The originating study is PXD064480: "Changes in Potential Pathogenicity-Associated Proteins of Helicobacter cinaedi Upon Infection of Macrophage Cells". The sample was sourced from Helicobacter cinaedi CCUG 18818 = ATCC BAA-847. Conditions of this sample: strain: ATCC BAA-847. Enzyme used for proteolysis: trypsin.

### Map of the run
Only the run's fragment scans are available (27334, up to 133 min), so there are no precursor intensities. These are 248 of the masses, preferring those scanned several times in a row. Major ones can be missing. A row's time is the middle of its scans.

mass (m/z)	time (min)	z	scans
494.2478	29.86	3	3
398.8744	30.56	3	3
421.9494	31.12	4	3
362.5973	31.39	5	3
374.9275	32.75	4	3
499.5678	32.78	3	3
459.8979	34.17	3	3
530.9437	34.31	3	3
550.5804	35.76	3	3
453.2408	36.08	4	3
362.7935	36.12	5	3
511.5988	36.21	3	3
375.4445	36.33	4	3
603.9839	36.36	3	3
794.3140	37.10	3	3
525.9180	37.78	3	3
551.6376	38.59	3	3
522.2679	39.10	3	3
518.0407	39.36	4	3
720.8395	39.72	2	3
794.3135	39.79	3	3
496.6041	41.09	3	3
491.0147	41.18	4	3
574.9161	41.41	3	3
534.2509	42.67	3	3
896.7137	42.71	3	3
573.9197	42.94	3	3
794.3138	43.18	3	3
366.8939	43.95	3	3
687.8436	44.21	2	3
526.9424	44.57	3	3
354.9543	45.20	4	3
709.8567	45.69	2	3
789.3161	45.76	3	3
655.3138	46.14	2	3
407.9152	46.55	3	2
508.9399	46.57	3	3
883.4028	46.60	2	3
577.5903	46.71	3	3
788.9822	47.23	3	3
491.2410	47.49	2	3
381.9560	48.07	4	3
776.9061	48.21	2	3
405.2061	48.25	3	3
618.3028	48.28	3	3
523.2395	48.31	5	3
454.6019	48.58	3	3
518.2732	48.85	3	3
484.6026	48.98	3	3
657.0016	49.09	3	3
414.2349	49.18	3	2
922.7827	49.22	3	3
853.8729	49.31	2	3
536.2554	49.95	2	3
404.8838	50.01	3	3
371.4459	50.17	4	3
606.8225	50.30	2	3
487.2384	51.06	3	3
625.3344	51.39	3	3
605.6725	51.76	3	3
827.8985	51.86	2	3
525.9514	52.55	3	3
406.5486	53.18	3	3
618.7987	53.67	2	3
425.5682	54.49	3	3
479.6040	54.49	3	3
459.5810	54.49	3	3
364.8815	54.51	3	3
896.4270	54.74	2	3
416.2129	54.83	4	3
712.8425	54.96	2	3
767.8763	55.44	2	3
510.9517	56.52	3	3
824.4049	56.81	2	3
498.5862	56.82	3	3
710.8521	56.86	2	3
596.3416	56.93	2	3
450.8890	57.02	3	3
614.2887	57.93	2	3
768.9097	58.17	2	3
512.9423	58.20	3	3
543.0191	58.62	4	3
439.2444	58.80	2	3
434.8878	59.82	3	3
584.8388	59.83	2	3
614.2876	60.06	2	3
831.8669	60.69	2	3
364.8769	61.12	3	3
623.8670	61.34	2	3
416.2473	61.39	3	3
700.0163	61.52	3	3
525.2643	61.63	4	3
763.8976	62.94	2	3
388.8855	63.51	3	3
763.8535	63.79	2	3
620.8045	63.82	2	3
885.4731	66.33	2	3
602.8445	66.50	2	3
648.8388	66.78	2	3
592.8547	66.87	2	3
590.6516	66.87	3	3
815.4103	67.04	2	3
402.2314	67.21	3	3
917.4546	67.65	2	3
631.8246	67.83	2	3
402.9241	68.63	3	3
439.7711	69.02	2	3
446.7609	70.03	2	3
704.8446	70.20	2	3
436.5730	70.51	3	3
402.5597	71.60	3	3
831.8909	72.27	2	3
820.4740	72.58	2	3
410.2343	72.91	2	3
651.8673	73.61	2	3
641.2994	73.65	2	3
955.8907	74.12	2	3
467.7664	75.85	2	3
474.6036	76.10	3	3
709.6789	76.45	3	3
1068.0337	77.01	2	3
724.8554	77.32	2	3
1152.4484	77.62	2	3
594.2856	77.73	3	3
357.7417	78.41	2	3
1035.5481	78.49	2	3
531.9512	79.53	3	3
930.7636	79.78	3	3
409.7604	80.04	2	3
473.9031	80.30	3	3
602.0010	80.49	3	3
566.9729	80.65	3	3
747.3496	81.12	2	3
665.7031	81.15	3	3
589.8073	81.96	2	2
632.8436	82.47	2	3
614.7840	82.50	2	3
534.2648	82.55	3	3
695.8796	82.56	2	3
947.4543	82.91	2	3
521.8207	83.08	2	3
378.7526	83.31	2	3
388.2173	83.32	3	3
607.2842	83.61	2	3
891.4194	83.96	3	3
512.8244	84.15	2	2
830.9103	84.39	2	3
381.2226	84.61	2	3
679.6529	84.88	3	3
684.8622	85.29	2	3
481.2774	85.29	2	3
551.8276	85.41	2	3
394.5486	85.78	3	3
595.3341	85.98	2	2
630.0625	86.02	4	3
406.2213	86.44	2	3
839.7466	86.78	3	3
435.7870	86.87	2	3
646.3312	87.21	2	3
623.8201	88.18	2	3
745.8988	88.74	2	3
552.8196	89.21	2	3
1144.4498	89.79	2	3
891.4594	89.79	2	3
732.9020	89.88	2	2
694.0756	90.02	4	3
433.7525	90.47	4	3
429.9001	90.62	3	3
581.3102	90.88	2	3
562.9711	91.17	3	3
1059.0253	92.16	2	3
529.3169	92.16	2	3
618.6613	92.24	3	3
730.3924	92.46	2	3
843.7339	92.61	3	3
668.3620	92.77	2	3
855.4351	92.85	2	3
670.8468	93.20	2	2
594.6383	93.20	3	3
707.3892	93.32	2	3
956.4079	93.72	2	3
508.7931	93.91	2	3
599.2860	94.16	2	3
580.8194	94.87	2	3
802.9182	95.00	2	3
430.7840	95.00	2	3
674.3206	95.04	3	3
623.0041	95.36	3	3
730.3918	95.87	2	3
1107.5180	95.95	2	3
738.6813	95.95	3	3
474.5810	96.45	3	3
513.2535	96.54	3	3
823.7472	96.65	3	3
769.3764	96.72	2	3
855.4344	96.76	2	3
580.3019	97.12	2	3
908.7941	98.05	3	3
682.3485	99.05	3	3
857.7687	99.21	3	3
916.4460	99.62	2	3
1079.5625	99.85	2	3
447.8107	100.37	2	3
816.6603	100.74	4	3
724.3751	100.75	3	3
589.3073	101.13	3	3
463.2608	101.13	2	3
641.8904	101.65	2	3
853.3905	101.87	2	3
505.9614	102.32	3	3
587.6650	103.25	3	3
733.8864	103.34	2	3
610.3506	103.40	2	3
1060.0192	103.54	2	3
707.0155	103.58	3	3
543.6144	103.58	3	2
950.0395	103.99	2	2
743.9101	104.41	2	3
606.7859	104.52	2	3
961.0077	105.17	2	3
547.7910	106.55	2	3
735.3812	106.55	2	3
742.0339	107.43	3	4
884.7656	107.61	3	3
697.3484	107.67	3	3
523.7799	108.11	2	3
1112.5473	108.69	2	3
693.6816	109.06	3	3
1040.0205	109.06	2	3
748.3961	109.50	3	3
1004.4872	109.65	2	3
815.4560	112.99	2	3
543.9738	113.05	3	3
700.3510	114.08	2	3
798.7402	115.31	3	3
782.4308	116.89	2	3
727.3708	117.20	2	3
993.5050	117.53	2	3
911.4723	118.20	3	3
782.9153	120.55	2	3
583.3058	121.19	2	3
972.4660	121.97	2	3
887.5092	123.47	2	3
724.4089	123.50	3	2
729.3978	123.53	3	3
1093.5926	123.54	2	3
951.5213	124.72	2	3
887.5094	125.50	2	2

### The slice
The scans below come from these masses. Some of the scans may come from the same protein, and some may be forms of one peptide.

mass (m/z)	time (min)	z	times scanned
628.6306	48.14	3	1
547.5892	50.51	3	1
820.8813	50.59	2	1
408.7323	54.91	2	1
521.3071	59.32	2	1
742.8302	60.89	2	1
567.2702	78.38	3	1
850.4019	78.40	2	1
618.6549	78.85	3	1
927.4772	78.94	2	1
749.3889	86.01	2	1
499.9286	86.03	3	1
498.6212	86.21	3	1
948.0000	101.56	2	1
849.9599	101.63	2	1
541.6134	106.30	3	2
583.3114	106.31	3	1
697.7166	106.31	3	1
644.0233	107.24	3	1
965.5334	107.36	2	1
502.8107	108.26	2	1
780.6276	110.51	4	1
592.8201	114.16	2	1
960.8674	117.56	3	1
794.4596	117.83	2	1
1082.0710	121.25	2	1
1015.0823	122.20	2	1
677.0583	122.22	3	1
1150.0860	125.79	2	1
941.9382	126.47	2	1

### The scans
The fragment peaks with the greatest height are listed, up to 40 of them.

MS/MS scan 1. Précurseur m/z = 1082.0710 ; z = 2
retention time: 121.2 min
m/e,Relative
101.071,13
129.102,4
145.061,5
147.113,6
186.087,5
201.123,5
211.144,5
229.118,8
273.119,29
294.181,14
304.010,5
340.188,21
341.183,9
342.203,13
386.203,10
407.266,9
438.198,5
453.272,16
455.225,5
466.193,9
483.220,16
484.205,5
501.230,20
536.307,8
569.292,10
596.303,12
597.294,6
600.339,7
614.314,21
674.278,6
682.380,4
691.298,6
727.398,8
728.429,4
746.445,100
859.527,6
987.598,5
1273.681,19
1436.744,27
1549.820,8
Best match: SGQIDLIYGNDQIPLEIFK
Certainty: 99%
From: Nickel transport system periplasmic component (nikA, A0AAI8QH13)
Annotation: 746.445 [y(6)]; 273.119 [b(3)]; 1436.744 [y(12)]; 614.314 [b(6)]; 340.188 [int PLE]; 501.230 [b(5)]; 1273.681 [y(11)]; 483.220 [b(5)-H2O]; 453.272 [int IPLE]; 294.181 [y(2)]; 101.071 [Q immonium]; 342.203 [int IDL]; 596.303 [b(6)-H2O]; 386.203 [b(4)]; 407.266 [y(3)]; 536.307 [y(4)]; 1549.820 [y(13)]; 229.118 [int ID]; 727.398 [b(7)]; 600.339 [int PLEIF]; 859.527 [y(7)]; 147.113 [y(1)]; 186.087 [int GQ]; 484.205 [b(5)-NH3]; 145.061 [b(2)]; 211.144 [int IP]; 201.123 [int ID-CO]; 728.429 [y(6)-H2O]; 129.102 [y(1)-H2O]

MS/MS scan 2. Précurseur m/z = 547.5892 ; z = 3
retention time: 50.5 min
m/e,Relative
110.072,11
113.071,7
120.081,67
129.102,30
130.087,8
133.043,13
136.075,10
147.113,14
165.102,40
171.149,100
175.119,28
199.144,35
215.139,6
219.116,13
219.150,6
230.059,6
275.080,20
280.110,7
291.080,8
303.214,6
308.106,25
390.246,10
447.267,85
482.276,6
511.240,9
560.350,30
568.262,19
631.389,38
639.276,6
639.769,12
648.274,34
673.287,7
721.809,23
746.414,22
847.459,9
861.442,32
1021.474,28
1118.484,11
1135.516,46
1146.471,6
Best match: VVFC(cam)NC(cam)DDAIGSKR
Certainty: 99%
From: DNA EcoRI methylase (HCBAA847_0471, A0AAI8MLD0)
Annotation: 171.149 [a(2)]; 447.267 [y(4)]; 120.081 [F immonium]; 1135.516 [y(10)]; 631.389 [y(6)]; 199.144 [b(2)]; 648.274 [y(11) 2+]; 861.442 [y(8)]; 560.350 [y(5)]; 1021.474 [y(9)]; 175.119 [y(1)]; 308.106 [int FC(cam)]; 721.809 [y(12) 2+]; 746.414 [y(7)]; 275.080 [int C(cam)N]; 568.262 [y(10) 2+]; 133.043 [C(cam) immonium]; 639.769 [y(11)-NH3 2+]; 1118.484 [y(10)-NH3]; 390.246 [y(3)]; 511.240 [y(9) 2+]; 280.110 [int FC(cam)-CO]; 303.214 [y(2)]; 639.276 [y(11)-H2O 2+]

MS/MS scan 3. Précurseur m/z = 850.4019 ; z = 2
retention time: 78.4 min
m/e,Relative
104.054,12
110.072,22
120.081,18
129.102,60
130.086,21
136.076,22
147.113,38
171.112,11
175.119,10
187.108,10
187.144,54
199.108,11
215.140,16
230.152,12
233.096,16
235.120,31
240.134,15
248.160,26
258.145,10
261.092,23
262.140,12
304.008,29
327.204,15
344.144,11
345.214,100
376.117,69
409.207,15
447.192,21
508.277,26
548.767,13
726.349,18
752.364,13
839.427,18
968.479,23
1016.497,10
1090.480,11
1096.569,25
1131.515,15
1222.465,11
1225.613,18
Best match: MEDVEKELSMYPTK
Certainty: 99%
From: DNA EcoRI methylase (HCBAA847_0471, A0AAI8MLD0)
Annotation: 345.214 [y(3)]; 376.117 [b(3)]; 129.102 [y(1)-H2O]; 147.113 [y(1)]; 248.160 [y(2)]; 508.277 [y(4)]; 1096.569 [y(9)]; 261.092 [b(2)]; 968.479 [y(8)]; 136.076 [Y immonium]; 130.086 [y(1)-NH3]; 1225.613 [y(10)]; 839.427 [y(7)]; 726.349 [y(6)]; 233.096 [a(2)]; 240.134 [int EK-H2O]; 327.204 [y(3)-H2O]; 230.152 [y(2)-H2O]; 104.054 [M immonium]; 171.112 [int PT-CO]; 344.144 [int EDV]; 199.108 [int PT]; 258.145 [int EK]

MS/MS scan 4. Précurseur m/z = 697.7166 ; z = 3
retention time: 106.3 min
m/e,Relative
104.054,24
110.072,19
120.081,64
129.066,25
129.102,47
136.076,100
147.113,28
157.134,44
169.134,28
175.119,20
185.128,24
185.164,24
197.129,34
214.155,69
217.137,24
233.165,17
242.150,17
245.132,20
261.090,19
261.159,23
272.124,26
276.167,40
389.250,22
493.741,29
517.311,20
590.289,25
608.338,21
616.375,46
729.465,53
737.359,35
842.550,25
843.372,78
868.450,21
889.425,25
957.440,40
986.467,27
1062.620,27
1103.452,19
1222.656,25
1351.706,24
Best match: QILN(deam)GVLEC(cam)GYIIVQNKK via the M+1 peak
Certainty: 90%
From: DNA EcoRI methylase (HCBAA847_0471, A0AAI8MLD0)
Annotation: 136.076 [Y immonium]; 214.155 [a(2)]; 729.465 [y(6)]; 129.102 [y(1)-H2O]; 616.375 [y(5)]; 147.113 [y(1)]; 1062.620 [y(9)]; 272.124 [int N(deam)GV]; 1222.656 [y(10)]; 842.550 [y(7)]; 1351.706 [y(11)]; 389.250 [y(3)]; 868.450 [y(15) 2+]; 608.338 [b(6)-H2O]; 517.311 [y(4)]; 242.150 [b(2)]

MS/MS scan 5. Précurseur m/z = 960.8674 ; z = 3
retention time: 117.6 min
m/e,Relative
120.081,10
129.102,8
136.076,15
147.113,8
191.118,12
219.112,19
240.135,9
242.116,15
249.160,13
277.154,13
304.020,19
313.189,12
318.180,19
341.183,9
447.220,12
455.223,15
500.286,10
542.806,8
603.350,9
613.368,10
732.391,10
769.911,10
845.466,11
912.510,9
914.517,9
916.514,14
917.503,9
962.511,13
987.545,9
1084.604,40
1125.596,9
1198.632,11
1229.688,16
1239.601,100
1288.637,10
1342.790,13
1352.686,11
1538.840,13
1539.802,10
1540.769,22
Best match: AFVLSLLNKENIPSGVNPAALENLTQK
Certainty: 99%
From: Nickel transport system periplasmic component (nikA, A0AAI8QH13)
Annotation: 1084.604 [y(10)]; 219.112 [b(2)]; 318.180 [b(3)]; 1229.688 [b(11)]; 242.116 [int PSG]; 455.223 [int PSGVN]; 916.514 [y(8)]; 1342.790 [b(12)]; 1538.840 [y(15)]; 191.118 [a(2)]; 845.466 [y(7)]; 1198.632 [y(11)]; 120.081 [F immonium]; 732.391 [y(6)]; 613.368 [b(6)-H2O]; 500.286 [b(5)-H2O]; 769.911 [y(15) 2+]; 987.545 [y(9)]; 240.135 [int PAA]; 341.183 [int PSGV]; 603.350 [y(5)]; 1125.596 [y(21) 2+]; 129.102 [y(1)-H2O]; 147.113 [y(1)]; 542.806 [y(10) 2+]

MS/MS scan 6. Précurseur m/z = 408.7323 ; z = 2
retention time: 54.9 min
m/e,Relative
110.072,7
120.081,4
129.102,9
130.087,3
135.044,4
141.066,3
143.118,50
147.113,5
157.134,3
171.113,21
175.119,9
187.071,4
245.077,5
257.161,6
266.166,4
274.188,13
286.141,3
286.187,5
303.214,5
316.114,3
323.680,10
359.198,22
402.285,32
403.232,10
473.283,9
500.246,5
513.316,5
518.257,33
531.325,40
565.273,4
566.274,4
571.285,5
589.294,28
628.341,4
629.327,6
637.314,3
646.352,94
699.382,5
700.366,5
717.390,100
Best match: no confident match

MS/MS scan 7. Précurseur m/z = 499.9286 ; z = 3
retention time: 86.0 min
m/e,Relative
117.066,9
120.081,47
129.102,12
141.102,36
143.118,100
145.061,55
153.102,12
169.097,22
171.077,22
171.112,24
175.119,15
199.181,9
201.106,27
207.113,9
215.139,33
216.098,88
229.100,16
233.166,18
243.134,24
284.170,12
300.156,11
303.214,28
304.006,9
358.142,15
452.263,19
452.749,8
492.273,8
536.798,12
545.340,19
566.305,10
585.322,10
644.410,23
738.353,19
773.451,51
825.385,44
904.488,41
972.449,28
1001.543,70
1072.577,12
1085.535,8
Best match: GIEILFSGDNPAHK
Certainty: 99%
From: Nickel transport system periplasmic component (nikA, A0AAI8QH13)
Annotation: 143.118 [a(2)]; 120.081 [F immonium]; 825.385 [y(8)]; 972.449 [y(9)]; 171.112 [b(2)]; 738.353 [y(7)]; 452.263 [y(4)]; 284.170 [y(2)]; 153.102 [b(2)-H2O]; 129.102 [y(1)-H2O]; 300.156 [b(3)]; 566.305 [y(5)]; 1085.535 [y(10)]
Probably co-isolated: SGALPAPMEVLEKR (3+), giving 145.061 [b(2)]; 175.119 [y(1)]; 216.098 [b(3)]; 303.214 [y(2)]; 545.340 [y(4)]; 644.410 [y(5)]; 773.451 [y(6)]; 904.488 [y(7)]; 1001.543 [y(8)]; 1072.577 [y(9)]

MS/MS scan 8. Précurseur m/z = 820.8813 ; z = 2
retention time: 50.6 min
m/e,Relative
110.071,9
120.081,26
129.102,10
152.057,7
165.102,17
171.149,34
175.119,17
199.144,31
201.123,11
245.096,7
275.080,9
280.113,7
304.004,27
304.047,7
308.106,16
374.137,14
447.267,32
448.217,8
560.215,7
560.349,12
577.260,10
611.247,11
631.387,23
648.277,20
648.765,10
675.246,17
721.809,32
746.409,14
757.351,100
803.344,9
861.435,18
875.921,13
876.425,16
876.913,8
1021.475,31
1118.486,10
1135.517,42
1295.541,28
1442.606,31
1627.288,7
Same neutral mass as scan 2, at another charge and at about the same time. Shared peaks include that scan's y(5), y(6), y(7), y(8), y(9), y(10), y(11) 2+ and y(12) 2+.
Best match: VVFC(cam)NC(cam)DDAIGSKR
Certainty: 99%
From: DNA EcoRI methylase (HCBAA847_0471, A0AAI8MLD0)
Annotation: 1135.517 [y(10)]; 171.149 [a(2)]; 447.267 [y(4)]; 721.809 [y(12) 2+]; 199.144 [b(2)]; 1021.475 [y(9)]; 1442.606 [y(12)]; 1295.541 [y(11)]; 120.081 [F immonium]; 631.387 [y(6)]; 648.277 [y(11) 2+]; 861.435 [y(8)]; 175.119 [y(1)]; 308.106 [int FC(cam)]; 746.409 [y(7)]; 560.349 [y(5)]; 1118.486 [y(10)-NH3]; 275.080 [int C(cam)N]; 280.113 [int FC(cam)-CO]

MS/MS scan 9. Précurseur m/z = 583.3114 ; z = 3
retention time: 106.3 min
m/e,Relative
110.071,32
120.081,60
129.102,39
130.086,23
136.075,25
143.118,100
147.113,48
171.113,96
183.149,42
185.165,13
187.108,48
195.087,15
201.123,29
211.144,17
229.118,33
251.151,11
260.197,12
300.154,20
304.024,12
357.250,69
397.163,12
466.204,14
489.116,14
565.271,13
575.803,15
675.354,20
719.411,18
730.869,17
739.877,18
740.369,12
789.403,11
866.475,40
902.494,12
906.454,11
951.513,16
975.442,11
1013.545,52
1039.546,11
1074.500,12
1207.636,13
Best match: VAVEAAGHFFTNFPIK
Certainty: 99%
From: DNA EcoRI methylase (HCBAA847_0471, A0AAI8MLD0)
Annotation: 143.118 [a(2)]; 171.113 [b(2)]; 357.250 [y(3)]; 120.081 [F immonium]; 1013.545 [y(8)]; 147.113 [y(1)]; 183.149 [int PI-CO]; 866.475 [y(7)]; 129.102 [y(1)-H2O]; 229.118 [int VE]; 110.071 [H immonium]; 201.123 [int VE-CO]; 130.086 [y(1)-NH3]; 300.154 [int AVE]; 675.354 [y(12) 2+]; 719.411 [y(6)]; 739.877 [y(13) 2+]; 730.869 [y(13)-H2O 2+]; 211.144 [int PI]; 195.087 [int GH]; 575.803 [y(9) 2+]; 1207.636 [y(10)]; 260.197 [y(2)]; 789.403 [y(14) 2+]

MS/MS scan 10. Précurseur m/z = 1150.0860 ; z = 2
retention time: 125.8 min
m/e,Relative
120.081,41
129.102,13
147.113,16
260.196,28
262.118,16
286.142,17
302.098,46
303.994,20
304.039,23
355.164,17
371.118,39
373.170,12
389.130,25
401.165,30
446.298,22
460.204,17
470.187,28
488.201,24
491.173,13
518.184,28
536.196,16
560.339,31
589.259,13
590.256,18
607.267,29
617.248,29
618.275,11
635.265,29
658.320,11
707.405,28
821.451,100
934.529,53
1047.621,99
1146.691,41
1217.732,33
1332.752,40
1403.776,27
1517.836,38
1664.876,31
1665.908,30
Best match: FSN(deam)GEVFNADAVLINFNSVLK
Certainty: 90%
From: Nickel transport system periplasmic component (nikA, A0AAI8QH13)
Annotation: 821.451 [y(7)]; 1047.621 [y(9)]; 934.529 [y(8)]; 302.098 [int N(deam)GE]; 1146.691 [y(10)]; 120.081 [F immonium]; 1332.752 [y(12)]; 1517.836 [y(14)]; 1217.732 [y(11)]; 1664.876 [y(15)]; 560.339 [y(5)]; 401.165 [int N(deam)GEV]; 635.265 [b(6)]; 607.267 [a(6)]; 617.248 [b(6)-H2O]; 260.196 [y(2)]; 518.184 [b(5)-H2O]; 707.405 [y(6)]; 1403.776 [y(13)]; 389.130 [int SN(deam)GE]; 446.298 [y(4)]; 286.142 [int GEV]; 147.113 [y(1)]; 262.118 [int FN]; 536.196 [b(5)]; 129.102 [y(1)-H2O]

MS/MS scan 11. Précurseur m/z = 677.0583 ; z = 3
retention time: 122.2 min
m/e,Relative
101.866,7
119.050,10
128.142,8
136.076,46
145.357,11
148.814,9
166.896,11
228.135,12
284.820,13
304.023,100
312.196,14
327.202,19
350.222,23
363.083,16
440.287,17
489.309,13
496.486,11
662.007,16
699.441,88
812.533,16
Best match: VLNILEESGVYLPLTLQK
Certainty: 90%
From: Nickel transport system periplasmic component (nikA, A0AAI8QH13)
Annotation: 699.441 [y(6)]; 136.076 [Y immonium]; 350.222 [y(6) 2+]; 327.202 [b(3)]; 440.287 [b(4)]; 812.533 [y(7)]; 489.309 [y(4)]; 228.135 [int LN]

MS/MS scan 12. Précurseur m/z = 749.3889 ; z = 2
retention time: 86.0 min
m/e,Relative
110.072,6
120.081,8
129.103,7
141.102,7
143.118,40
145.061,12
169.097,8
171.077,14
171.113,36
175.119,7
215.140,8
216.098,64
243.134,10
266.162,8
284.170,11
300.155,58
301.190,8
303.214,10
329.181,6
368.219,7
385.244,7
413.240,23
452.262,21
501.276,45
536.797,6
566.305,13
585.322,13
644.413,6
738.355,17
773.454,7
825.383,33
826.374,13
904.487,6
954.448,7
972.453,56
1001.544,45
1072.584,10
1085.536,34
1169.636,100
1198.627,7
Same neutral mass as scan 7, in a different charge state and at about the same time. Recurring here: scan 7's b(3), y(2), y(4), y(5), y(7), y(8), y(9) and y(10).
Best match: GIEILFSGDNPAHK
Certainty: 99%
From: Nickel transport system periplasmic component (nikA, A0AAI8QH13)
Annotation: 300.155 [b(3)]; 972.453 [y(9)]; 143.118 [a(2)]; 171.113 [b(2)]; 1085.536 [y(10)]; 825.383 [y(8)]; 413.240 [b(4)]; 452.262 [y(4)]; 738.355 [y(7)]; 566.305 [y(5)]; 284.170 [y(2)]; 243.134 [int IE]; 169.097 [int PA]; 215.140 [int IE-CO]; 266.162 [y(2)-H2O]; 120.081 [F immonium]; 1198.627 [y(11)]; 385.244 [a(4)]; 954.448 [y(9)-H2O]; 141.102 [int PA-CO]; 129.103 [y(1)-H2O]; 110.072 [H immonium]
Probably co-isolated: SGALPAPMEVLEKR (2+), giving 145.061 [b(2)]; 175.119 [y(1)]; 216.098 [b(3)]; 303.214 [y(2)]; 329.181 [b(4)]; 644.413 [y(5)]; 773.454 [y(6)]; 904.487 [y(7)]; 1001.544 [y(8)]; 1072.584 [y(9)]; 1169.636 [y(10)]

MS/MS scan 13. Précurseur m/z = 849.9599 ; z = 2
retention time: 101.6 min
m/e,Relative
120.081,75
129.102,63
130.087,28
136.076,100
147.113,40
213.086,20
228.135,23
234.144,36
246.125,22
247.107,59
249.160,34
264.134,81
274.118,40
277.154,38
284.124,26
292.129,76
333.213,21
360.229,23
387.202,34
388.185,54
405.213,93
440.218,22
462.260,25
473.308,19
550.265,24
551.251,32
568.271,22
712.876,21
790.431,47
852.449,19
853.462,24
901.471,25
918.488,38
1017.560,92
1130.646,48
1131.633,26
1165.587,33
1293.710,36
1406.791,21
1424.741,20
Best match: QYLYIVQSQLEVSK via the M+1 peak
Certainty: 99%
From: DNA EcoRI methylase (HCBAA847_0471, A0AAI8MLD0)
Annotation: 136.076 [Y immonium]; 405.213 [b(3)]; 1017.560 [y(9)]; 264.134 [a(2)]; 292.129 [b(2)]; 129.102 [y(1)-H2O]; 388.185 [b(3)-NH3]; 1130.646 [y(10)]; 790.431 [y(7)]; 147.113 [y(1)]; 274.118 [b(2)-H2O]; 918.488 [y(8)]; 277.154 [int YL]; 1293.710 [y(11)]; 234.144 [y(2)]; 249.160 [int YL-CO]; 387.202 [b(3)-H2O]; 551.251 [b(4)-NH3]; 130.087 [y(1)-NH3]; 462.260 [y(4)]; 901.471 [y(8)-NH3]; 550.265 [b(4)-H2O]; 228.135 [int VQ]; 440.218 [int YLY]; 568.271 [b(4)]; 1406.791 [y(12)]; 333.213 [y(3)]

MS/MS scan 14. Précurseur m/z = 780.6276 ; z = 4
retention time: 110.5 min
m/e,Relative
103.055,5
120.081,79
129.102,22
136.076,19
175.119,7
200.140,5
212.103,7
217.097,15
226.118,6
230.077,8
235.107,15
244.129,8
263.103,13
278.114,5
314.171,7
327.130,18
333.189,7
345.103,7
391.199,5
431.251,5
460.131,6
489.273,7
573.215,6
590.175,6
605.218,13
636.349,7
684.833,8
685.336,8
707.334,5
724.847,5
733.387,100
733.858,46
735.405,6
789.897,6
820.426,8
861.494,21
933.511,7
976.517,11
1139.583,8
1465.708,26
Best match: FDDDNILSVDKNYIPNDYDKPFGVSAR via the M+2 peak
Certainty: 90%
From: DNA EcoRI methylase (HCBAA847_0471, A0AAI8MLD0)
Annotation: 120.081 [F immonium]; 1465.708 [y(13)]; 861.494 [y(8)]; 136.076 [Y immonium]; 327.130 [int PND]; 235.107 [a(2)]; 263.103 [b(2)]; 605.218 [int PNDYD]; 976.517 [y(9)]; 685.336 [y(12) 2+ iso1]; 1139.583 [y(10)]; 684.833 [y(12) 2+]; 244.129 [int DK]; 230.077 [int DN]; 636.349 [y(6)]; 489.273 [y(5)]; 345.103 [int DDN]; 175.119 [y(1)]; 212.103 [int PN]; 333.189 [y(3)]; 789.897 [y(14) 2+]; 460.131 [int DDDN]; 590.175 [b(5)-NH3]; 278.114 [int NY]; 431.251 [y(8) 2+]; 724.847 [y(13)-NH3 2+]; 391.199 [int NYI]

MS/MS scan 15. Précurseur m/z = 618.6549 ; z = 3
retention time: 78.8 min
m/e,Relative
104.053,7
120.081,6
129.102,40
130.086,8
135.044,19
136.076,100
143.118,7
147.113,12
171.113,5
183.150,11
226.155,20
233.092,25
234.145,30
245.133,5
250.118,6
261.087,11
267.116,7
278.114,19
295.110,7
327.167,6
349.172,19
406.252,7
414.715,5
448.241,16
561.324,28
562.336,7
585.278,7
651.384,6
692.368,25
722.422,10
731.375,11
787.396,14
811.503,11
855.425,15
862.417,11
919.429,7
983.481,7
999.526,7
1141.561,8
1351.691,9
Best match: YNPKPIGTGAYMLVDSK
Certainty: 99%
From: Nickel transport system periplasmic component (nikA, A0AAI8QH13)
Annotation: 136.076 [Y immonium]; 129.102 [y(1)-H2O]; 234.145 [y(2)]; 561.324 [y(5)]; 692.368 [y(6)]; 226.155 [int PK]; 278.114 [b(2)]; 349.172 [y(3)]; 448.241 [y(4)]; 855.425 [y(7)]; 147.113 [y(1)]; 261.087 [b(2)-NH3]; 1351.691 [y(13)]; 1141.561 [y(11)]; 130.086 [y(1)-NH3]; 267.116 [int YM-CO]; 983.481 [y(9)]; 295.110 [int YM]; 999.526 [b(10)]; 143.118 [int IG-CO]; 104.053 [M immonium]; 250.118 [a(2)]; 171.113 [int IG]; 245.133 [int ML]

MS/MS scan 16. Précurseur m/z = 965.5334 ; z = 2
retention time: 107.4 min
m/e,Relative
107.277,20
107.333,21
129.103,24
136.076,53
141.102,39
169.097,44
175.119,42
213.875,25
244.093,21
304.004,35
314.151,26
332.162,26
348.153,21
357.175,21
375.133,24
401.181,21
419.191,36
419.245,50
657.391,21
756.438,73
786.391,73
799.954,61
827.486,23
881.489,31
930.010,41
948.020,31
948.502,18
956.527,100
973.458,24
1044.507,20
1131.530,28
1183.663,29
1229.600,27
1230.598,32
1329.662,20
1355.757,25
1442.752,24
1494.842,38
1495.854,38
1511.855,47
Best match: APYSPTLNELAVVRPFR
Certainty: 99%
From: Nickel transport system periplasmic component (nikA, A0AAI8QH13)
Annotation: 956.527 [precursor-H2O 2+]; 756.438 [y(13) 2+]; 799.954 [y(14) 2+]; 136.076 [Y immonium]; 419.245 [y(3)]; 1511.855 [y(13)]; 169.097 [b(2)]; 175.119 [y(1)]; 930.010 [y(16) 2+]; 141.102 [a(2)]; 1495.854 [y(13)-NH3 iso1]; 1494.842 [y(13)-NH3]; 419.191 [b(4)]; 881.489 [y(15) 2+]; 1183.663 [y(10)-NH3]; 332.162 [b(3)]; 314.151 [b(3)-H2O]; 973.458 [b(9)]; 827.486 [y(7)-NH3]; 357.175 [int LNE]; 401.181 [b(4)-H2O]; 657.391 [y(11) 2+]; 348.153 [int PYS]; 244.093 [int NE]

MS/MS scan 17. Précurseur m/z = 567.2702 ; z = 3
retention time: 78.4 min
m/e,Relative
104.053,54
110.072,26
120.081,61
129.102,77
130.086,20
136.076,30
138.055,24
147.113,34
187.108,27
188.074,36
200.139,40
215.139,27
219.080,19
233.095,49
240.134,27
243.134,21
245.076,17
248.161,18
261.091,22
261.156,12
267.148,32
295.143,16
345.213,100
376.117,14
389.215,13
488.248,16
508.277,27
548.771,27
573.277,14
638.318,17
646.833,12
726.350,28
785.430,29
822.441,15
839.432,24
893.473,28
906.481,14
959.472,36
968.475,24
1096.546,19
Same neutral mass as scan 3, at another charge and at about the same time. Recurring here: that scan's b(3), y(1), y(2), y(3), y(4), y(6), y(7) and y(8).
Best match: MEDVEKELSMYPTK
Certainty: 99%
From: DNA EcoRI methylase (HCBAA847_0471, A0AAI8MLD0)
Annotation: 345.213 [y(3)]; 129.102 [y(1)-H2O]; 104.053 [M immonium]; 233.095 [a(2)]; 147.113 [y(1)]; 136.076 [Y immonium]; 726.350 [y(6)]; 508.277 [y(4)]; 968.475 [y(8)]; 839.432 [y(7)]; 261.091 [b(2)]; 130.086 [y(1)-NH3]; 248.161 [y(2)]; 376.117 [b(3)]

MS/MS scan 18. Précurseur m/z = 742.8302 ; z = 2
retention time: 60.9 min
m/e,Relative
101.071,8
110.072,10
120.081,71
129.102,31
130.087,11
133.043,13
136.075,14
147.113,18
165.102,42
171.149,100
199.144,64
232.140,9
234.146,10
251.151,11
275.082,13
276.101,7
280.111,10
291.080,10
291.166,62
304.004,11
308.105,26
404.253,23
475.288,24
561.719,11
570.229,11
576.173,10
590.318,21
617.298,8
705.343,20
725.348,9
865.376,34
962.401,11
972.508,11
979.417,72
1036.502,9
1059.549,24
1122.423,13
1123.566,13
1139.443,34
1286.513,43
Compared with scan 2, this peptide measures about 156.10 Da lighter. Shared peaks include scan 2's b(2). Moved by the same mass: scan 2's y(2) to 147.113 (y(1) here), y(3) to 234.146 (y(2) here), y(4) to 291.166 (y(3) here), y(5) to 404.253 (y(4) here), y(6) to 475.288 (y(5) here).
Best match: VVFC(cam)NC(cam)DDAIGSK
Certainty: 99%
From: DNA EcoRI methylase (HCBAA847_0471, A0AAI8MLD0)
Annotation: 171.149 [a(2)]; 979.417 [y(9)]; 120.081 [F immonium]; 199.144 [b(2)]; 291.166 [y(3)]; 1286.513 [y(11)]; 865.376 [y(8)]; 1139.443 [y(10)]; 129.102 [y(1)-H2O]; 308.105 [int FC(cam)]; 475.288 [y(5)]; 404.253 [y(4)]; 590.318 [y(6)]; 705.343 [y(7)]; 147.113 [y(1)]; 1122.423 [y(10)-NH3]; 275.082 [int C(cam)N]; 133.043 [C(cam) immonium]; 561.719 [y(10)-NH3 2+]; 570.229 [y(10) 2+]; 962.401 [y(9)-NH3]; 130.087 [y(1)-NH3]; 234.146 [y(2)]; 280.111 [int FC(cam)-CO]

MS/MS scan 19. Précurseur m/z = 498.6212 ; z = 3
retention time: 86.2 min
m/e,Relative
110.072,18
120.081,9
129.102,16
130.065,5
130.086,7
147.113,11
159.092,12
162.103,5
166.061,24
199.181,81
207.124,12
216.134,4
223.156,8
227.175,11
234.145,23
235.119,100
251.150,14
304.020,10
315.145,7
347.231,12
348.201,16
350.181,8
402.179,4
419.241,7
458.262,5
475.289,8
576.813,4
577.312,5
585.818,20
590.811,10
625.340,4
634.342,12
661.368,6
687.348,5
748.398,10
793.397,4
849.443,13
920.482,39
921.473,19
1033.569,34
Best match: IIPHLATSWQISK
Certainty: 99%
From: Nickel transport system periplasmic component (nikA, A0AAI8QH13)
Annotation: 235.119 [int PH]; 199.181 [a(2)]; 920.482 [y(8)]; 1033.569 [y(9)]; 234.145 [y(2)]; 585.818 [y(10) 2+]; 110.072 [H immonium]; 129.102 [y(1)-H2O]; 348.201 [int IPH]; 251.150 [int HL]; 849.443 [y(7)]; 159.092 [W immonium]; 207.124 [int PH-CO]; 347.231 [y(3)]; 634.342 [y(11) 2+]; 147.113 [y(1)]; 227.175 [b(2)]; 748.398 [y(6)]; 223.156 [int HL-CO]; 475.289 [y(4)]; 419.241 [int PHLA]; 130.086 [y(1)-NH3]; 315.145 [int WQ]; 661.368 [y(5)]; 458.262 [y(4)-NH3]; 577.312 [y(10)-H2O 2+ iso1]; 625.340 [y(11)-H2O 2+]; 402.179 [int SWQ]; 576.813 [y(10)-H2O 2+]; 216.134 [y(2)-H2O]

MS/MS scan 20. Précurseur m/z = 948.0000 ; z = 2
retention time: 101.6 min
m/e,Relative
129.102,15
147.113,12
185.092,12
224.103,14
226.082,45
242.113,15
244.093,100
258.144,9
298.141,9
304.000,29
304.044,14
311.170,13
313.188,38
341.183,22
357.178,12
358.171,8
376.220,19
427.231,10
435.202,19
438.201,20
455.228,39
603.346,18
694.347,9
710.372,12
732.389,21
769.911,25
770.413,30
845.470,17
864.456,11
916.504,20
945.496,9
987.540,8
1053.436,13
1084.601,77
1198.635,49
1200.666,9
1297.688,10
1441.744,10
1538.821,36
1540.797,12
Relative to scan 5, the neutral mass is about 985.59 Da lighter. Recurring here: that scan's y(6), y(7), y(8), y(9), y(10), y(11), y(15) and y(15) 2+. Moved by the same mass: scan 5's b(11) to 244.093 (b(2) here).
Best match: ENIPSGVNPAALENLTQK
Certainty: 99%
From: Nickel transport system periplasmic component (nikA, A0AAI8QH13)
Annotation: 244.093 [b(2)]; 1084.601 [y(10)]; 1198.635 [y(11)]; 226.082 [b(2)-H2O]; 455.228 [int PSGVN]; 1538.821 [y(15)]; 770.413 [y(15) 2+ iso1]; 769.911 [y(15) 2+]; 341.183 [int PSGV]; 732.389 [y(6)]; 916.504 [y(8)]; 376.220 [y(3)]; 603.346 [y(5)]; 845.470 [y(7)]; 242.113 [int PSG]; 129.102 [y(1)-H2O]; 224.103 [int PSG-H2O]; 311.170 [int VNP]; 185.092 [int PS]; 357.178 [b(3)]; 147.113 [y(1)]; 1441.744 [y(14)]; 1297.688 [y(12)]; 258.144 [y(2)-NH3]; 987.540 [y(9)]; 358.171 [int SGVN]

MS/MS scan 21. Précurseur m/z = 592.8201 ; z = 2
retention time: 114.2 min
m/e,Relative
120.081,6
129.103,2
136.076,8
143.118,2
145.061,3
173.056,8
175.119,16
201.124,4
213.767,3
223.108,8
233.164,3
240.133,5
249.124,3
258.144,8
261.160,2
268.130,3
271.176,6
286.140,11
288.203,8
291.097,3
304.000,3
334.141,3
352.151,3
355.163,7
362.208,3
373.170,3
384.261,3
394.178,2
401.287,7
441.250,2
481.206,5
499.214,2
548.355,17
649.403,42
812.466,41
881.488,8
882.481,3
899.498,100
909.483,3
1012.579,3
Best match: DGLSYTFILR
Certainty: 99%
From: Nickel transport system periplasmic component (nikA, A0AAI8QH13)
Annotation: 899.498 [y(7)]; 649.403 [y(5)]; 812.466 [y(6)]; 548.355 [y(4)]; 175.119 [y(1)]; 286.140 [b(3)]; 173.056 [b(2)]; 258.144 [a(3)]; 288.203 [y(2)]; 136.076 [Y immonium]; 881.488 [y(7)-H2O]; 401.287 [y(3)]; 355.163 [b(4)-H2O]; 120.081 [F immonium]; 271.176 [y(2)-NH3]; 201.124 [int LS]; 249.124 [int TF]; 334.141 [int SYT-H2O]; 352.151 [int SYT]; 373.170 [b(4)]; 268.130 [b(3)-H2O]; 362.208 [int TFI]; 145.061 [a(2)]; 384.261 [y(3)-NH3]; 233.164 [int FI-CO]; 1012.579 [y(8)]; 261.160 [int FI]; 441.250 [y(7)-H2O 2+]

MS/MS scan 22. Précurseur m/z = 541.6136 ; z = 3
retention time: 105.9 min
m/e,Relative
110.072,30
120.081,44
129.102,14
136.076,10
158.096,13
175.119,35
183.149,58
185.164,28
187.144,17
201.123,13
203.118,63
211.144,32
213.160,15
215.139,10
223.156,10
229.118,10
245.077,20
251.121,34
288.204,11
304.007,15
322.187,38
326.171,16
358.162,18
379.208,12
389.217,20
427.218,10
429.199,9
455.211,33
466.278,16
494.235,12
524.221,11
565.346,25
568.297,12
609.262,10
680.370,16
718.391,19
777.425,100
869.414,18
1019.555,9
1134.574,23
Best match: FMPLDEIPDVYKR
Certainty: 99%
From: DNA EcoRI methylase (HCBAA847_0471, A0AAI8MLD0)
Annotation: 777.425 [y(6)]; 183.149 [int PL-CO]; 120.081 [F immonium]; 175.119 [y(1)]; 251.121 [a(2)]; 455.211 [int PLDE]; 211.144 [int PL]; 565.346 [y(4)]; 1134.574 [y(9)]; 245.077 [int DE]; 389.217 [y(6) 2+]; 358.162 [b(3)-H2O]; 466.278 [y(3)]; 680.370 [y(5)]; 326.171 [int PLD]; 201.123 [int LD-CO]; 568.297 [int PLDEI]; 229.118 [int LD]; 136.076 [Y immonium]; 1019.555 [y(8)]

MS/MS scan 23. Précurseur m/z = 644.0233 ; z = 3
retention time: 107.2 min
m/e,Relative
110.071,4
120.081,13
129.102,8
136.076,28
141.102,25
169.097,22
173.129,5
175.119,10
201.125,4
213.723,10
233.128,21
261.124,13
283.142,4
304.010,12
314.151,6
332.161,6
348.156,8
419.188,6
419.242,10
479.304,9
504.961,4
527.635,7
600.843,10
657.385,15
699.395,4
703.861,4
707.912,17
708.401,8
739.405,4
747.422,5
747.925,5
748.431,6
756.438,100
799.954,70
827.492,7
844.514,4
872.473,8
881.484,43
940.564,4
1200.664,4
The same neutral mass as scan 16, at another charge and at about the same time. Recurring here: scan 16's b(3), b(4), y(1), y(3), y(11) 2+, y(13) 2+, y(14) 2+ and y(15) 2+.
Best match: APYSPTLNELAVVRPFR
Certainty: 99%
From: Nickel transport system periplasmic component (nikA, A0AAI8QH13)
Annotation: 756.438 [y(13) 2+]; 799.954 [y(14) 2+]; 881.484 [y(15) 2+]; 136.076 [Y immonium]; 141.102 [a(2)]; 169.097 [b(2)]; 233.128 [int PY-CO]; 707.912 [y(12) 2+]; 657.385 [y(11) 2+]; 120.081 [F immonium]; 261.124 [int PY]; 175.119 [y(1)]; 600.843 [y(10) 2+]; 419.242 [y(3)]; 479.304 [y(8) 2+]; 348.156 [int PYS]; 872.473 [y(15)-H2O 2+]; 827.492 [y(7)-NH3]; 314.151 [b(3)-H2O]; 419.188 [b(4)]; 332.161 [b(3)]; 748.431 [y(13)-NH3 2+ iso1]; 747.925 [y(13)-NH3 2+]; 844.514 [y(7)]; 940.564 [y(8)-NH3]; 699.395 [y(12)-NH3 2+]

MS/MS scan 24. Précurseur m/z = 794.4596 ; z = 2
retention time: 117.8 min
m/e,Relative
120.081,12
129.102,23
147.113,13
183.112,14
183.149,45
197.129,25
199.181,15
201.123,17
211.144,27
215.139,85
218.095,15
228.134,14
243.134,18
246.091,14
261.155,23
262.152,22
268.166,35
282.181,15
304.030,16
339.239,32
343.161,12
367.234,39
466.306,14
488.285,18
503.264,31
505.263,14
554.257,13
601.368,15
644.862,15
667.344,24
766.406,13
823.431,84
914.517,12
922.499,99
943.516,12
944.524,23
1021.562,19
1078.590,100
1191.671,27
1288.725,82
Best match: unidentified

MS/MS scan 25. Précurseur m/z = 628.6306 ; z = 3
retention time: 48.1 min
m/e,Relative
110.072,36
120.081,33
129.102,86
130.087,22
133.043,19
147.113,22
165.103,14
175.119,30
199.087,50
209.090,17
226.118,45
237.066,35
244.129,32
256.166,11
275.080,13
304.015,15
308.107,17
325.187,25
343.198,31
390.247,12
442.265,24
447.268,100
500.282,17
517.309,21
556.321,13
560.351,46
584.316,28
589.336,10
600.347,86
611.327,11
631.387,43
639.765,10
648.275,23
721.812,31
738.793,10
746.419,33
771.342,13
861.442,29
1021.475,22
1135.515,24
Compared with scan 8, this peptide measures about 243.12 Da heavier. The peaks in common include that scan's y(5), y(6), y(7), y(8), y(9), y(10), y(11) 2+ and y(12) 2+. Shifted by that mass: that scan's b(2) to 442.265 (b(4) here).
Best match: DKVVFC(cam)NC(cam)DDAIGSKR
Certainty: 99%
From: DNA EcoRI methylase (HCBAA847_0471, A0AAI8MLD0)
Annotation: 447.268 [y(4)]; 560.351 [y(5)]; 226.118 [b(2)-H2O]; 631.387 [y(6)]; 746.419 [y(7)]; 120.081 [F immonium]; 244.129 [b(2)]; 721.812 [y(12) 2+]; 343.198 [b(3)]; 175.119 [y(1)]; 861.442 [y(8)]; 325.187 [b(3)-H2O]; 442.265 [b(4)]; 1135.515 [y(10)]; 648.275 [y(11) 2+]; 1021.475 [y(9)]; 133.043 [C(cam) immonium]; 308.107 [int FC(cam)]; 275.080 [int C(cam)N]; 771.342 [y(13) 2+]; 390.247 [y(3)]; 639.765 [y(11)-NH3 2+]; 589.336 [b(5)]

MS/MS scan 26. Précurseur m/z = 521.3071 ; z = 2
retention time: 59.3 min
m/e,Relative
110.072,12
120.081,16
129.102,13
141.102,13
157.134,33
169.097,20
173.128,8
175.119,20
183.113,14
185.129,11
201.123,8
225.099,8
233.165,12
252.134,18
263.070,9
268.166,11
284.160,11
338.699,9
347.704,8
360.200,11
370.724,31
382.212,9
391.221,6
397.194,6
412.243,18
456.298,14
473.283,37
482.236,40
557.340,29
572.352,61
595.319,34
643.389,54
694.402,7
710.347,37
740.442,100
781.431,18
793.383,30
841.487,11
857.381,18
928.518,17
Best match: LSTPAVINAR
Certainty: 99%
From: Anionic trypsin (Q29463, Bos taurus), a common contaminant
Annotation: 740.442 [y(7)]; 572.352 [y(5)]; 643.389 [y(6)]; 473.283 [y(4)]; 370.724 [y(7) 2+]; 175.119 [y(1)]; 169.097 [int PA]; 412.243 [y(8)-H2O 2+]; 928.518 [y(9)]; 183.113 [b(2)-H2O]; 141.102 [int PA-CO]; 841.487 [y(8)]; 268.166 [int PAV]; 284.160 [b(3)-H2O]; 360.200 [y(3)]; 173.128 [a(2)]; 201.123 [b(2)]
Probably co-isolated: ALM(ox)DLGSYR (2+), giving 185.129 [b(2)]; 482.236 [y(4)]; 595.319 [y(5)]; 710.347 [y(6)]; 857.381 [y(7)]

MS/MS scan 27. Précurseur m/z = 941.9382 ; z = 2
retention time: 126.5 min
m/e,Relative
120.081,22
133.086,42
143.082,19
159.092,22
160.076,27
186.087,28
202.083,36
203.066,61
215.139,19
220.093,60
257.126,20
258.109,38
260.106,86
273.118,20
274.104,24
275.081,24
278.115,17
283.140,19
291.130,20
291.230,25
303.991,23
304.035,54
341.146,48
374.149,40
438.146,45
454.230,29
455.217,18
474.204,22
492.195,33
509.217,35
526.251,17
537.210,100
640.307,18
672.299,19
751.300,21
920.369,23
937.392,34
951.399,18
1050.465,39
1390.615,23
Best match: VC(cam)NYVDWIQETIAANS
Certainty: 99%
From: Anionic trypsin (Q29463, Bos taurus), a common contaminant
Annotation: 537.210 [b(4)]; 260.106 [b(2)]; 203.066 [y(2)-NH3]; 220.093 [y(2)]; 438.146 [int C(cam)NY]; 374.149 [b(3)]; 1050.465 [b(8)]; 258.109 [int QE]; 202.083 [y(2)-H2O]; 509.217 [a(4)]; 937.392 [b(7)]; 186.087 [int AN]; 275.081 [int C(cam)N]; 274.104 [y(3)-NH3]; 1390.615 [b(11)-H2O]; 920.369 [b(7)-NH3]; 159.092 [W immonium]; 751.300 [b(6)]; 273.118 [y(3)-H2O]; 257.126 [int AAN]; 291.130 [y(3)]; 215.139 [int TI]; 143.082 [int AA]; 278.115 [int NY]

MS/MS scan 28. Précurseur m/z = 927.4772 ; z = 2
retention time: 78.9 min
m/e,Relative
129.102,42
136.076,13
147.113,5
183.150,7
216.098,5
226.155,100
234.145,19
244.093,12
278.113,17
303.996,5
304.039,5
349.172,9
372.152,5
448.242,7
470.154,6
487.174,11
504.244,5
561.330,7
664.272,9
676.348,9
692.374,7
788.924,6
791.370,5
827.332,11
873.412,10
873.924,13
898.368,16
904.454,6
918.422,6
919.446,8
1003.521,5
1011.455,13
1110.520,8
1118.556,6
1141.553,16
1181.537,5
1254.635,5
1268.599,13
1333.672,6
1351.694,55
The same neutral mass as scan 15, in a different charge state and at about the same time. The peaks in common include scan 15's y(1), y(2), y(3), y(4), y(5), y(6), y(11) and y(13).
Best match: YNPKPIGTGAYMLVDSK
Certainty: 99%
From: Nickel transport system periplasmic component (nikA, A0AAI8QH13)
Annotation: 1351.694 [y(13)]; 129.102 [y(1)-H2O]; 234.145 [y(2)]; 278.113 [b(2)]; 1141.553 [y(11)]; 136.076 [Y immonium]; 349.172 [y(3)]; 676.348 [y(13) 2+]; 561.330 [y(5)]; 692.374 [y(6)]; 448.242 [y(4)]; 788.924 [y(15) 2+]; 1333.672 [y(13)-H2O]; 147.113 [y(1)]; 216.098 [int GTG]; 1254.635 [y(12)]
Probably co-isolated: NEQDVSAVLAYC(cam)NDQK (2+), giving 244.093 [b(2)]; 372.152 [b(3)]; 504.244 [y(4)]; 664.272 [y(5)]; 827.332 [y(6)]; 898.368 [y(7)]; 1011.455 [y(8)]; 1110.520 [y(9)]; 1268.599 [y(11)]

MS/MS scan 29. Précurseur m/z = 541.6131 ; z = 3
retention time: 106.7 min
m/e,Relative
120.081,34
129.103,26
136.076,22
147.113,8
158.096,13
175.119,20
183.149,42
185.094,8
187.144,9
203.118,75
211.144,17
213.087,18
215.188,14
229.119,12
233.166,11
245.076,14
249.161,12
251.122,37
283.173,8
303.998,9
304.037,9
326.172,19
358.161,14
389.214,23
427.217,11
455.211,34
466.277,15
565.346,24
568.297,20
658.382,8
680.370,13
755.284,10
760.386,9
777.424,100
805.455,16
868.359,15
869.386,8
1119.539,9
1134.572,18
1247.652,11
Same precursor as scan 22. The peaks in common include scan 22's y(1), y(3), y(4), y(5), y(6), y(6) 2+ and y(9).
Best match: FMPLDEIPDVYKR
Certainty: 99%
From: DNA EcoRI methylase (HCBAA847_0471, A0AAI8MLD0)
Annotation: 777.424 [y(6)]; 183.149 [int PL-CO]; 251.122 [a(2)]; 120.081 [F immonium]; 455.211 [int PLDE]; 565.346 [y(4)]; 389.214 [y(6) 2+]; 136.076 [Y immonium]; 175.119 [y(1)]; 568.297 [int PLDEI]; 326.172 [int PLD]; 1134.572 [y(9)]; 213.087 [int PD]; 211.144 [int PL]; 466.277 [y(3)]; 245.076 [int DE]; 358.161 [b(3)-H2O]; 680.370 [y(5)]; 229.119 [int LD]; 1247.652 [y(10)]; 760.386 [y(6)-NH3]; 283.173 [y(4) 2+]

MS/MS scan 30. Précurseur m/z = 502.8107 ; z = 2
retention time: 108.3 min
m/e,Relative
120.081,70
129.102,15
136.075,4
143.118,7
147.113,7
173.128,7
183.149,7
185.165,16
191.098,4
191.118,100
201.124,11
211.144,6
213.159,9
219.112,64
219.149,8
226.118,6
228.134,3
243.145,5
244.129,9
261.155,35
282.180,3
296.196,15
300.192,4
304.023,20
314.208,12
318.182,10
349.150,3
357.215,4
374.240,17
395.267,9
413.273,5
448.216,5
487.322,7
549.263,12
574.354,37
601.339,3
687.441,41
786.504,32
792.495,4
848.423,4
Against scan 5, this peptide measures about 1875.97 Da lighter. The peaks in common include that scan's b(2), b(3) and y(1).
Best match: AFVLSLLNK
Certainty: 99%
From: Nickel transport system periplasmic component (nikA, A0AAI8QH13)
Annotation: 191.118 [a(2)]; 120.081 [F immonium]; 219.112 [b(2)]; 687.441 [y(6)]; 574.354 [y(5)]; 261.155 [y(2)]; 786.504 [y(7)]; 374.240 [y(3)]; 185.165 [int VL-CO]; 129.102 [y(1)-H2O]; 296.196 [int LSL-H2O]; 314.208 [int LSL]; 201.124 [int LS]; 318.182 [b(3)]; 244.129 [y(2)-NH3]; 213.159 [int VL]; 147.113 [y(1)]; 487.322 [y(4)]; 173.128 [int LS-CO]; 413.273 [int VLSL]; 243.145 [y(2)-H2O]; 300.192 [int VLS]; 357.215 [y(3)-NH3]; 228.134 [int LN]; 282.180 [int VLS-H2O]

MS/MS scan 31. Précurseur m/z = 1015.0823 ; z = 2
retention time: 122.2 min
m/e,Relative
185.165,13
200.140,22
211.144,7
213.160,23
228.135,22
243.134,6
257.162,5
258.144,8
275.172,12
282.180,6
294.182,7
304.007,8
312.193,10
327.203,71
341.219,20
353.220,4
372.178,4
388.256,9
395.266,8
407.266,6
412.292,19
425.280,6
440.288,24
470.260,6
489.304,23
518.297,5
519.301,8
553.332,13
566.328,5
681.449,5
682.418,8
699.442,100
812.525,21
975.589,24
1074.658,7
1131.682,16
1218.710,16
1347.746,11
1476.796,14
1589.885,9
The same neutral mass as scan 11, at another charge and at about the same time. The peaks in common include that scan's b(3), b(4), y(4), y(6) and y(7).
Best match: VLNILEESGVYLPLTLQK
Certainty: 99%
From: Nickel transport system periplasmic component (nikA, A0AAI8QH13)
Annotation: 699.442 [y(6)]; 327.203 [b(3)]; 440.288 [b(4)]; 975.589 [y(8)]; 213.160 [b(2)]; 489.304 [y(4)]; 228.135 [int LN]; 200.140 [int LN-CO]; 812.525 [y(7)]; 341.219 [int LNI]; 412.292 [a(4)]; 1131.682 [y(10)]; 1218.710 [y(11)]; 1476.796 [y(13)]; 185.165 [a(2)]; 553.332 [int PLTLQ]; 275.172 [y(2)]; 1347.746 [y(12)]; 312.193 [int PLT]; 388.256 [y(3)]; 1589.885 [y(14)]; 682.418 [b(6)]; 258.144 [y(2)-NH3]; 294.182 [int PLT-H2O]; 211.144 [int LP]; 1074.658 [y(9)]; 425.280 [int LPLT]; 470.260 [int NILE]; 243.134 [int LE]; 257.162 [y(2)-H2O]; 372.178 [int LEE]

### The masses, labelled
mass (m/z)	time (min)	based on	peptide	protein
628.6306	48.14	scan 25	DKVVFC(cam)NC(cam)DDAIGSKR	DNA EcoRI methylase (A0AAI8MLD0)
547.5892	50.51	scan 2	VVFC(cam)NC(cam)DDAIGSKR	DNA EcoRI methylase (A0AAI8MLD0)
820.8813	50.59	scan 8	VVFC(cam)NC(cam)DDAIGSKR	DNA EcoRI methylase (A0AAI8MLD0)
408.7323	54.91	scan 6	unassigned	-
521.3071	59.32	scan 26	LSTPAVINAR	Anionic trypsin (Q29463) of Bos taurus, a contaminant
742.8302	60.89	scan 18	VVFC(cam)NC(cam)DDAIGSK	DNA EcoRI methylase (A0AAI8MLD0)
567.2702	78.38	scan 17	MEDVEKELSMYPTK	DNA EcoRI methylase (A0AAI8MLD0)
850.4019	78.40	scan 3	MEDVEKELSMYPTK	DNA EcoRI methylase (A0AAI8MLD0)
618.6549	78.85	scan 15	YNPKPIGTGAYMLVDSK	nikA
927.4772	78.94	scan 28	YNPKPIGTGAYMLVDSK	nikA
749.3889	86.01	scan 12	GIEILFSGDNPAHK	nikA
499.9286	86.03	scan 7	GIEILFSGDNPAHK	nikA
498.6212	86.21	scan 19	IIPHLATSWQISK	nikA
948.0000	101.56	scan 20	ENIPSGVNPAALENLTQK	nikA
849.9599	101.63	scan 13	QYLYIVQSQLEVSK via the M+1 peak	DNA EcoRI methylase (A0AAI8MLD0)
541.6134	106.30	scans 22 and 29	FMPLDEIPDVYKR	DNA EcoRI methylase (A0AAI8MLD0)
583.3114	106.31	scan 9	VAVEAAGHFFTNFPIK	DNA EcoRI methylase (A0AAI8MLD0)
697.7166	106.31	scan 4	QILN(deam)GVLEC(cam)GYIIVQNKK via the M+1 peak	DNA EcoRI methylase (A0AAI8MLD0)
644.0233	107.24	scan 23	APYSPTLNELAVVRPFR	nikA
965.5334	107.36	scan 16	APYSPTLNELAVVRPFR	nikA
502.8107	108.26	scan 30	AFVLSLLNK	nikA
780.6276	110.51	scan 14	FDDDNILSVDKNYIPNDYDKPFGVSAR via the M+2 peak	DNA EcoRI methylase (A0AAI8MLD0)
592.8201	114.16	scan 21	DGLSYTFILR	nikA
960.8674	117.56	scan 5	AFVLSLLNKENIPSGVNPAALENLTQK	nikA
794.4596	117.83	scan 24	unassigned	-
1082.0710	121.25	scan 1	SGQIDLIYGNDQIPLEIFK	nikA
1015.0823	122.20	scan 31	VLNILEESGVYLPLTLQK	nikA
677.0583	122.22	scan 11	VLNILEESGVYLPLTLQK	nikA
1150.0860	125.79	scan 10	FSN(deam)GEVFNADAVLINFNSVLK	nikA
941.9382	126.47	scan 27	VC(cam)NYVDWIQETIAANS	Anionic trypsin (Q29463) of Bos taurus, a contaminant

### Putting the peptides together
- Scans 1, 5, 7, 10, 11, 12, 15, 16, 19, 20, 21, 23, 28, 30 and 31: 11 peptides of Nickel transport system periplasmic component (nikA, A0AAI8QH13). These scans cover residues 65-87, 92-112, 143-159, 175-191, 235-253, 342-382 and 483-500 of its 528 residues.
- Scans 2, 3, 4, 8, 9, 13, 14, 17, 18, 22, 25 and 29: 9 peptides of DNA EcoRI methylase (HCBAA847_0471, A0AAI8MLD0). These scans cover residues 3-16, 148-161, 165-180, 322-337 and 347-404 of its 423 residues.
- Scans 26 and 27: 2 peptides of Anionic trypsin (Q29463, Bos taurus), a common contaminant. These scans cover residues 113-122 and 232-247 of its 247 residues.